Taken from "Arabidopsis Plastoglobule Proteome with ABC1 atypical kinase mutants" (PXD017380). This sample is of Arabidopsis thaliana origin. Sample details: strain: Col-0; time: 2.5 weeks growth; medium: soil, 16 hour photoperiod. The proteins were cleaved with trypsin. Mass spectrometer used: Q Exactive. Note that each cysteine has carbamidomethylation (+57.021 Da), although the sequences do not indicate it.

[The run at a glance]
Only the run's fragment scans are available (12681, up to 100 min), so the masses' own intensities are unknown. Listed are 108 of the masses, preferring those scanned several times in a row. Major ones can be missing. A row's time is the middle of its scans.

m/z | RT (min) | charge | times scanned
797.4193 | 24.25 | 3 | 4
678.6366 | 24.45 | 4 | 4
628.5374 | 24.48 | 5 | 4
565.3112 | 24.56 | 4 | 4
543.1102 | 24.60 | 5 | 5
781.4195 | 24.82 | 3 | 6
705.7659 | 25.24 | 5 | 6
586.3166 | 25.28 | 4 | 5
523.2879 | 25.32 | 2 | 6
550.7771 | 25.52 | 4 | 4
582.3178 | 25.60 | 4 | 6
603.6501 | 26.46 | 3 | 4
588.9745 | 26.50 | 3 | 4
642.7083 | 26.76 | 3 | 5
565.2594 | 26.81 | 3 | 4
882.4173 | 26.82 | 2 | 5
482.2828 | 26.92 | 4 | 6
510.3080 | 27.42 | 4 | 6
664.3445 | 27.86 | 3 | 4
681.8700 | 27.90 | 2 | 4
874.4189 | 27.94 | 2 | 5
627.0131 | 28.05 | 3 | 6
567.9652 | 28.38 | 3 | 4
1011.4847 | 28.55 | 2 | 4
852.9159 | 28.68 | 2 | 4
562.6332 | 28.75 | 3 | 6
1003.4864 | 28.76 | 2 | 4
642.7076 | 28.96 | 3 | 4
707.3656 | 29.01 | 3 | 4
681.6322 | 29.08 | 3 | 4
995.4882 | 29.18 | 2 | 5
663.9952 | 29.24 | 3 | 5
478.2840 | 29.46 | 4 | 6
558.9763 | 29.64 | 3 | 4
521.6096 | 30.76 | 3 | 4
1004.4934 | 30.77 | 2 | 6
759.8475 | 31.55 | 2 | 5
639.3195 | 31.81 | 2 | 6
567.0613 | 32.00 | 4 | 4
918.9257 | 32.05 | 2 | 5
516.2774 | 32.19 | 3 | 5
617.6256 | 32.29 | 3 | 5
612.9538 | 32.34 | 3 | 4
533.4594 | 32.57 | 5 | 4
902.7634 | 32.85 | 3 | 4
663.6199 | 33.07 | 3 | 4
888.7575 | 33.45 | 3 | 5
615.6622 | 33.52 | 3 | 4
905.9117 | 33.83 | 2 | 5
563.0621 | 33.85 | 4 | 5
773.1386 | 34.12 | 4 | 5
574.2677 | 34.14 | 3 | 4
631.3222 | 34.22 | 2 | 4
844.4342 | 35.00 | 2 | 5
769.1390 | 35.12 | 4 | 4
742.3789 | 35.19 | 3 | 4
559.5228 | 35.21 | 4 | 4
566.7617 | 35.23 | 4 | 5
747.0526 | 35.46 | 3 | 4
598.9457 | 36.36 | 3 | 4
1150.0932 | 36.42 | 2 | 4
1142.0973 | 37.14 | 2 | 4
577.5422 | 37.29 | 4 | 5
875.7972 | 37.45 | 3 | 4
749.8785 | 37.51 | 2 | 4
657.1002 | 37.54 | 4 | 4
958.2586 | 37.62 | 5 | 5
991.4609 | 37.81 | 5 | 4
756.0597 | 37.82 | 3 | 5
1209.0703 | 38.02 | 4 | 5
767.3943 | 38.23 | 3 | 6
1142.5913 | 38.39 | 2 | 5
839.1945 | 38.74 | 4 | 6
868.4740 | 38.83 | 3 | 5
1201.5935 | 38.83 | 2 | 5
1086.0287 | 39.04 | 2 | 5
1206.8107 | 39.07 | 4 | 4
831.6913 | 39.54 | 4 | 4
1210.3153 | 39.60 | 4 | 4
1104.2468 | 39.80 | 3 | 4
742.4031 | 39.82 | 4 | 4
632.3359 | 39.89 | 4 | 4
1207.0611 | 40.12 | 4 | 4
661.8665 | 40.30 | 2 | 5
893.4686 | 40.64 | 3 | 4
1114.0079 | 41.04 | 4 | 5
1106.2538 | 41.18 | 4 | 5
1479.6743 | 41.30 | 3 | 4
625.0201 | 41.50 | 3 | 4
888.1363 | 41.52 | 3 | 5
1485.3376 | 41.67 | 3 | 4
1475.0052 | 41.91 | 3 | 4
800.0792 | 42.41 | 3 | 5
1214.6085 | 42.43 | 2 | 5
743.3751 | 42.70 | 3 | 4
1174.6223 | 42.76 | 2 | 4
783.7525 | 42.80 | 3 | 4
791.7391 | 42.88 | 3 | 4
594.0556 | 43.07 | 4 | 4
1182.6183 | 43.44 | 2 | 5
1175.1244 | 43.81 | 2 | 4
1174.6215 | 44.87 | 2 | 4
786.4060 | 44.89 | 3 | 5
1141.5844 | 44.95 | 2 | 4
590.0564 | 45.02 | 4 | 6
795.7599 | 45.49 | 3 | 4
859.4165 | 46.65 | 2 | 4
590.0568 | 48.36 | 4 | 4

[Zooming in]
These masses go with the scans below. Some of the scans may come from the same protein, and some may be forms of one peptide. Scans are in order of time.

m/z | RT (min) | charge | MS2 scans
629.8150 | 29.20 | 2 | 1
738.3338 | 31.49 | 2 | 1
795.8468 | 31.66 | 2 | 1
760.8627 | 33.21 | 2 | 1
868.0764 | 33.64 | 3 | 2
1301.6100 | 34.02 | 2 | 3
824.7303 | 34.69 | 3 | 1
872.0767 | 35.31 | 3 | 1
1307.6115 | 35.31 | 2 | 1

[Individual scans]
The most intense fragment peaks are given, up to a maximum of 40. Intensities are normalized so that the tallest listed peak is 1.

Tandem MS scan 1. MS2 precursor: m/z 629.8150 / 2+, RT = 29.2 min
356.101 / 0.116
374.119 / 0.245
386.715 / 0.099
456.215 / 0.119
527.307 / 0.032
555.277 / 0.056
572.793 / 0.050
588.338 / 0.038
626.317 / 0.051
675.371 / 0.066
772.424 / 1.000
What each peak is: y6 (588.338) | y7 +S (675.371) | y8 +P (772.424) | y8^2 (386.715) | b3 +EDE (374.119) | int(PSGVDV) (555.277)
Peptide call: EDEIPSGVDVAK (0.90)

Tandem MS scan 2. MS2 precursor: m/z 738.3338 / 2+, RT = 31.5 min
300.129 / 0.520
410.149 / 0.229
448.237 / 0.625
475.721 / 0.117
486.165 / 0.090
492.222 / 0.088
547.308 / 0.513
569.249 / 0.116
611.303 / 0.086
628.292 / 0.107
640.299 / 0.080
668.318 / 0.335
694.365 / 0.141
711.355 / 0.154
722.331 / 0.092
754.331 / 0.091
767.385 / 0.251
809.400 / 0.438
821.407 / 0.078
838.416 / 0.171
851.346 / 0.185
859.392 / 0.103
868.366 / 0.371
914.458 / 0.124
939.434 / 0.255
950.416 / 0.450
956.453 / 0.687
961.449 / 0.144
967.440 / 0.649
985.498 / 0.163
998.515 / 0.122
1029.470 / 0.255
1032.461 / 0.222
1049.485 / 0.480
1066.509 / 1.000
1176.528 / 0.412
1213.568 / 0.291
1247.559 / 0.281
What each peak is: y3 +FDE (410.149) | y6 +NVV (722.331) | y7 +H (859.392) | y8 +P (956.453) | y10 +GY (1176.528) | y11 +A (1247.559) | b3 +NNA (300.129) | b7 (754.331) | b8 +N (868.366) | b9 +V (967.440) | b10 +V (1066.509) | b11 +F (1213.568) | y8-NH3 (939.434) | b8-NH3 (851.346) | b9-NH3 (950.416) | b10-NH3 (1049.485) | int(PHNVVF) (694.365)
Peptide call: NNAGYPHNVVFDE (0.99)

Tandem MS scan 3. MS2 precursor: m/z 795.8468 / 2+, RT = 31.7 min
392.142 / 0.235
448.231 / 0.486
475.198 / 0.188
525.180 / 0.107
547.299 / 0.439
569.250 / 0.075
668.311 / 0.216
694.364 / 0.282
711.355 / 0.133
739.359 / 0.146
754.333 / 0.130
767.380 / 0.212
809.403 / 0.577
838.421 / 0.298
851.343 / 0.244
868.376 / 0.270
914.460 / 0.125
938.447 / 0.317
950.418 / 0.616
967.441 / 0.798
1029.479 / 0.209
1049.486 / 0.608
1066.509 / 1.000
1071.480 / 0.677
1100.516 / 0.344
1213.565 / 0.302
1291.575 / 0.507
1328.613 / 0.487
Compared with scan 2, the neutral mass is about 115.03 Da heavier. Recurring here: scan 2's b7, b8, b9, b10 and b11. Shifted by that mass: that scan's y3 to 525.180 (y4 here), y8 to 1071.480 (y9 here), y10 to 1291.575 (y11 here).
What each peak is: y4 (525.180) | y9 (1071.480) | y11 +GY (1291.575) | b7 (754.333) | b8 +N (868.376) | b9 +V (967.441) | b10 +V (1066.509) | b11 +F (1213.565) | b12 +D (1328.613) | b8-NH3 (851.343) | b9-NH3 (950.418) | b10-NH3 (1049.486) | int(PHNV) (448.231) | int(PHNVV) (547.299)
Peptide call: NNAGYPHNVVFDED (0.99)

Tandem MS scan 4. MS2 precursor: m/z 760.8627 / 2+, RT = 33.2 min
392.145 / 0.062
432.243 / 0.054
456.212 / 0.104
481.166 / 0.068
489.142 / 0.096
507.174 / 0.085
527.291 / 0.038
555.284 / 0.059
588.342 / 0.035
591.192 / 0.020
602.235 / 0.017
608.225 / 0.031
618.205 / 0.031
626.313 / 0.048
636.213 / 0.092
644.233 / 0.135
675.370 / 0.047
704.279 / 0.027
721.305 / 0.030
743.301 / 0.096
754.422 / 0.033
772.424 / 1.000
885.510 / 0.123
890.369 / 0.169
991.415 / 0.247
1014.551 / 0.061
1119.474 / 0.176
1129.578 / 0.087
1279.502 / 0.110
Compared with scan 1, this peptide measures about 262.10 Da heavier. The peaks in common include scan 1's y6, y7 and y8. Moved by the same mass: scan 1's b3 to 636.213 (b5 here).
What each peak is: y4 (432.243) | y6 +GV (588.342) | y7 +S (675.370) | y8 +P (772.424) | y9 +I (885.510) | y10 +E (1014.551) | y11 +D (1129.578) | b3 +FDE (392.145) | b4 +D (507.174) | b5 +E (636.213) | y8-H2O (754.422) | b5-H2O (618.205) | a5 (608.225) | int(PSGVD) (456.212)
Peptide call: FDEDEIPSGVDVAK (0.99)

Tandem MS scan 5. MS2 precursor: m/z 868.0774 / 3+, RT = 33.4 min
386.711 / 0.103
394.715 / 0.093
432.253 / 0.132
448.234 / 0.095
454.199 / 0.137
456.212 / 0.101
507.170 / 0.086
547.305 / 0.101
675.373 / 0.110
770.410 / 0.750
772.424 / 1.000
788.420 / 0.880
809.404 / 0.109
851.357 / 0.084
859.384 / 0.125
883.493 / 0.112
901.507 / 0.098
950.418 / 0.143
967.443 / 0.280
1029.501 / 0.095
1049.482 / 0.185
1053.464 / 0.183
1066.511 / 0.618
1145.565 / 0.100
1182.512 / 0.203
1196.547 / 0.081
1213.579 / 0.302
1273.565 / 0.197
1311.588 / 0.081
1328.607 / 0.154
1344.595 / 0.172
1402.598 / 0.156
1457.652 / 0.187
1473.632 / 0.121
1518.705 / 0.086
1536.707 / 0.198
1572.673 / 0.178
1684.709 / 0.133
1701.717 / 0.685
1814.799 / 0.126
What each peak is: y4 (432.253) | y7 +SGV (675.373) | y8 +P[Oxidation] (788.420) | y8^2 (394.715) | y9 +I (901.507) | y11 +DE (1145.565) | y14 +FDE (1536.707) | b9 (967.443) | b10 +V (1066.511) | b11 +F (1213.579) | b12 +D (1328.607) | b13 +E (1457.652) | b14 +D (1572.673) | b15 +E (1701.717) | b15^2 (851.357) | b16 +I (1814.799) | y8-H2O (770.410) | y9-H2O (883.493) | y14-H2O (1518.705) | b9-NH3 (950.418) | b10-NH3 (1049.482) | b11-NH3 (1196.547) | b12-NH3 (1311.588) | b15-NH3 (1684.709) | int(PHNV) (448.234) | int(PHNVV) (547.305)
Peptide call: NNAGYPHNVVFDEDEIP[Oxidation]SGVDVAK (0.40)

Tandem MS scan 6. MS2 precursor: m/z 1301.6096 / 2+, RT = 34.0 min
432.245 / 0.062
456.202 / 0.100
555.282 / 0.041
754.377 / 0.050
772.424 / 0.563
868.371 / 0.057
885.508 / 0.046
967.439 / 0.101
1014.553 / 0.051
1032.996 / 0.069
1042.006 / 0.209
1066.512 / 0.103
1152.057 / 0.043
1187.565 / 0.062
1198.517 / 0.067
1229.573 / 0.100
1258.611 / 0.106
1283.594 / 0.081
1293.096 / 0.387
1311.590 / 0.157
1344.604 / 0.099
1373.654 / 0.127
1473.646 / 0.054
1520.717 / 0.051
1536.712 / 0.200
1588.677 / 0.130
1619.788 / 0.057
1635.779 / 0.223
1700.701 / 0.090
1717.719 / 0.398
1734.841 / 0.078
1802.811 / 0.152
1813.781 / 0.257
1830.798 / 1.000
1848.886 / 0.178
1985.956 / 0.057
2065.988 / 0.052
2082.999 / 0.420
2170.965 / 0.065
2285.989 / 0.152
What each peak is: none
Peptide call: unidentified

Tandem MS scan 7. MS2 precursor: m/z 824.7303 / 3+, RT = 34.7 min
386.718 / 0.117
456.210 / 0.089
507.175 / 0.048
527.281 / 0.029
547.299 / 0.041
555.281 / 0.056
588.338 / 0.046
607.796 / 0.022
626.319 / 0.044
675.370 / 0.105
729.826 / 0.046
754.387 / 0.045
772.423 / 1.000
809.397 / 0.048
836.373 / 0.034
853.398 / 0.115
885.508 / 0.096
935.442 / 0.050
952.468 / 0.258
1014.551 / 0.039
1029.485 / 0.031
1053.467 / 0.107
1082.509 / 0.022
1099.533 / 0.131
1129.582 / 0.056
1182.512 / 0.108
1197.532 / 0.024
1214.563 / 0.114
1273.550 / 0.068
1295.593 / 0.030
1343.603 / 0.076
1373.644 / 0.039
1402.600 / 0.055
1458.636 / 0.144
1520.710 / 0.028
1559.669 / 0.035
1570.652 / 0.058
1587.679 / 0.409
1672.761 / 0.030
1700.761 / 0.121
Compared with scan 4, this peptide measures about 951.46 Da heavier. Recurring here: scan 4's y6, y7, y8, y9, y10 and y11. Moved by the same mass: that scan's b3 to 1343.603 (b12 here), b4 to 1458.636 (b13 here), b5 to 1587.679 (b14 here).
What each peak is: y6 (588.338) | y7 +S (675.370) | y8 +P (772.423) | y8^2 (386.718) | y9 +I (885.508) | y10 +E (1014.551) | y11 +D (1129.582) | y13 +DE (1373.644) | y14 +F (1520.710) | b8 (853.398) | b9 +V (952.468) | b10 +F (1099.533) | b11 +D (1214.563) | b12 +E (1343.603) | b13 +D (1458.636) | b13^2 (729.826) | b14 +E (1587.679) | b15 +I (1700.761) | b8-NH3 (836.373) | b9-NH3 (935.442) | b10-NH3 (1082.509) | b11-NH3 (1197.532) | b14-NH3 (1570.652) | a15 (1672.761) | int(PSGVD) (456.210) | int(FDED) (507.175) | int(PHNVV) (547.299) | int(PSGVDV) (555.281)
Peptide call: NAGYPHNVVFDEDEIPSGVDVAK (0.90)

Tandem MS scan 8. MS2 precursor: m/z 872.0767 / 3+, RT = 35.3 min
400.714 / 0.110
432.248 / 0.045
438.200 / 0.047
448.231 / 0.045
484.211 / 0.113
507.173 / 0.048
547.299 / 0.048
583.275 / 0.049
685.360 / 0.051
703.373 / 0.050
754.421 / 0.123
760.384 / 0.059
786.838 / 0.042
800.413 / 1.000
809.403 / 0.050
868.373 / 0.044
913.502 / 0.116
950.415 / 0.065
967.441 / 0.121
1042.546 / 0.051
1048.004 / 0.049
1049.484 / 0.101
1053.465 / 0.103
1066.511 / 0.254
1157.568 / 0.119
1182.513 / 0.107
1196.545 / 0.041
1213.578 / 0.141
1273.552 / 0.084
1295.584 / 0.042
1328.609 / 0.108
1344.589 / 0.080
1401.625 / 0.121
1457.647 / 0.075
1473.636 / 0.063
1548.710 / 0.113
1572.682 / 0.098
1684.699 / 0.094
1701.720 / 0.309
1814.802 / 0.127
Compared with scan 3, the neutral mass is about 1023.53 Da heavier. Recurring here: that scan's b8, b9, b10, b11 and b12. Moved by the same mass: scan 3's y4 to 1548.710 (y14 here).
What each peak is: y4 (432.248) | y8 (800.413) | y8^2 (400.714) | y9 +I (913.502) | y10 +E (1042.546) | y11 +D (1157.568) | y14 +FDE (1548.710) | y19^2 (1048.004) | b8 (868.373) | b9 +V (967.441) | b10 +V (1066.511) | b11 +F (1213.578) | b12 +D (1328.609) | b13 +E (1457.647) | b14 +D (1572.682) | b14^2 (786.838) | b15 +E (1701.720) | b16 +I (1814.802) | y7-H2O (685.360) | b9-NH3 (950.415) | b10-NH3 (1049.484) | b11-NH3 (1196.545) | b15-NH3 (1684.699) | int(PHNV) (448.231) | int(FDED) (507.173) | int(PHNVV) (547.299) | int(PS[Formyl]GVDV) (583.275)
Peptide call: NNAGYPHNVVFDEDEIPS[Formyl]GVDVAK (0.85)

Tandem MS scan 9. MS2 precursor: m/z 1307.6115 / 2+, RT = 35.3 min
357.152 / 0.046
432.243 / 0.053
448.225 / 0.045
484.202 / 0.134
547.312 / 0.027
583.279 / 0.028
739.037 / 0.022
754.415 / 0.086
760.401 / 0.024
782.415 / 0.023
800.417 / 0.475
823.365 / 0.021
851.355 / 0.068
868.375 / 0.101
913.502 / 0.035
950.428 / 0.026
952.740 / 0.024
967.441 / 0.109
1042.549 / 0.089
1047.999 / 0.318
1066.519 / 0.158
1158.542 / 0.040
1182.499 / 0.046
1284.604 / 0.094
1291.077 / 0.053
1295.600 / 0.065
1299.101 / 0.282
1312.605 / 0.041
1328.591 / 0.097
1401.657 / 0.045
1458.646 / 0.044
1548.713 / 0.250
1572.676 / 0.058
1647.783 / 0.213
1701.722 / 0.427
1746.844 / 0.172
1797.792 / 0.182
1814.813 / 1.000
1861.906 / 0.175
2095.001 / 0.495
What each peak is: y4 (432.243) | y8 (800.417) | y9 +I (913.502) | y10 +E (1042.549) | y13 +DED (1401.657) | y14 +F (1548.713) | y15 +V (1647.783) | y16 +V (1746.844) | y19 +PHN (2095.001) | y19^2 (1047.999) | b4 (357.152) | b8 (868.375) | b9 +V (967.441) | b10 +V (1066.519) | b12 +FD (1328.591) | b14 +ED (1572.676) | b15 +E (1701.722) | b15^2 (851.355) | b16 +I (1814.813) | y8-H2O (782.415) | b9-NH3 (950.428) | b16-NH3 (1797.792) | precursor-NH3^2 (1299.101) | int(PS[Formyl]GVD) (484.202)
Peptide call: NNAGYPHNVVFDEDEIPS[Formyl]GVDVAK (0.35)

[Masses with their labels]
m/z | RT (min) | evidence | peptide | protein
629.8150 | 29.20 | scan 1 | EDEIPSGVDVAK | DRT112
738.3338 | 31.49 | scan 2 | NNAGYPHNVVFDE | DRT112
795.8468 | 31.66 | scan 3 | NNAGYPHNVVFDED | DRT112
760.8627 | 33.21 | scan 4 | FDEDEIPSGVDVAK | DRT112
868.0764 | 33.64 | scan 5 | NNAGYPHNVVFDEDEIP[Oxidation]SGVDVAK (only a guess) | DRT112, if the peptide is right
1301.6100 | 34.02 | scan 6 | unlabelled | -
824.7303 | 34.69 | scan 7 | NAGYPHNVVFDEDEIPSGVDVAK | DRT112
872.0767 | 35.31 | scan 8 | NNAGYPHNVVFDEDEIPS[Formyl]GVDVAK | DRT112
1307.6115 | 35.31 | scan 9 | NNAGYPHNVVFDEDEIPS[Formyl]GVDVAK (only a guess) | DRT112, if the peptide is right

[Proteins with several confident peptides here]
- Scans 1, 2, 3, 4, 7 and 8: 6 peptides of Plastocyanin major isoform, chloroplastic (DRT112, P42699). These scans cover residues 99-122 of its 167 residues. Scans 5 and 9 may belong here too.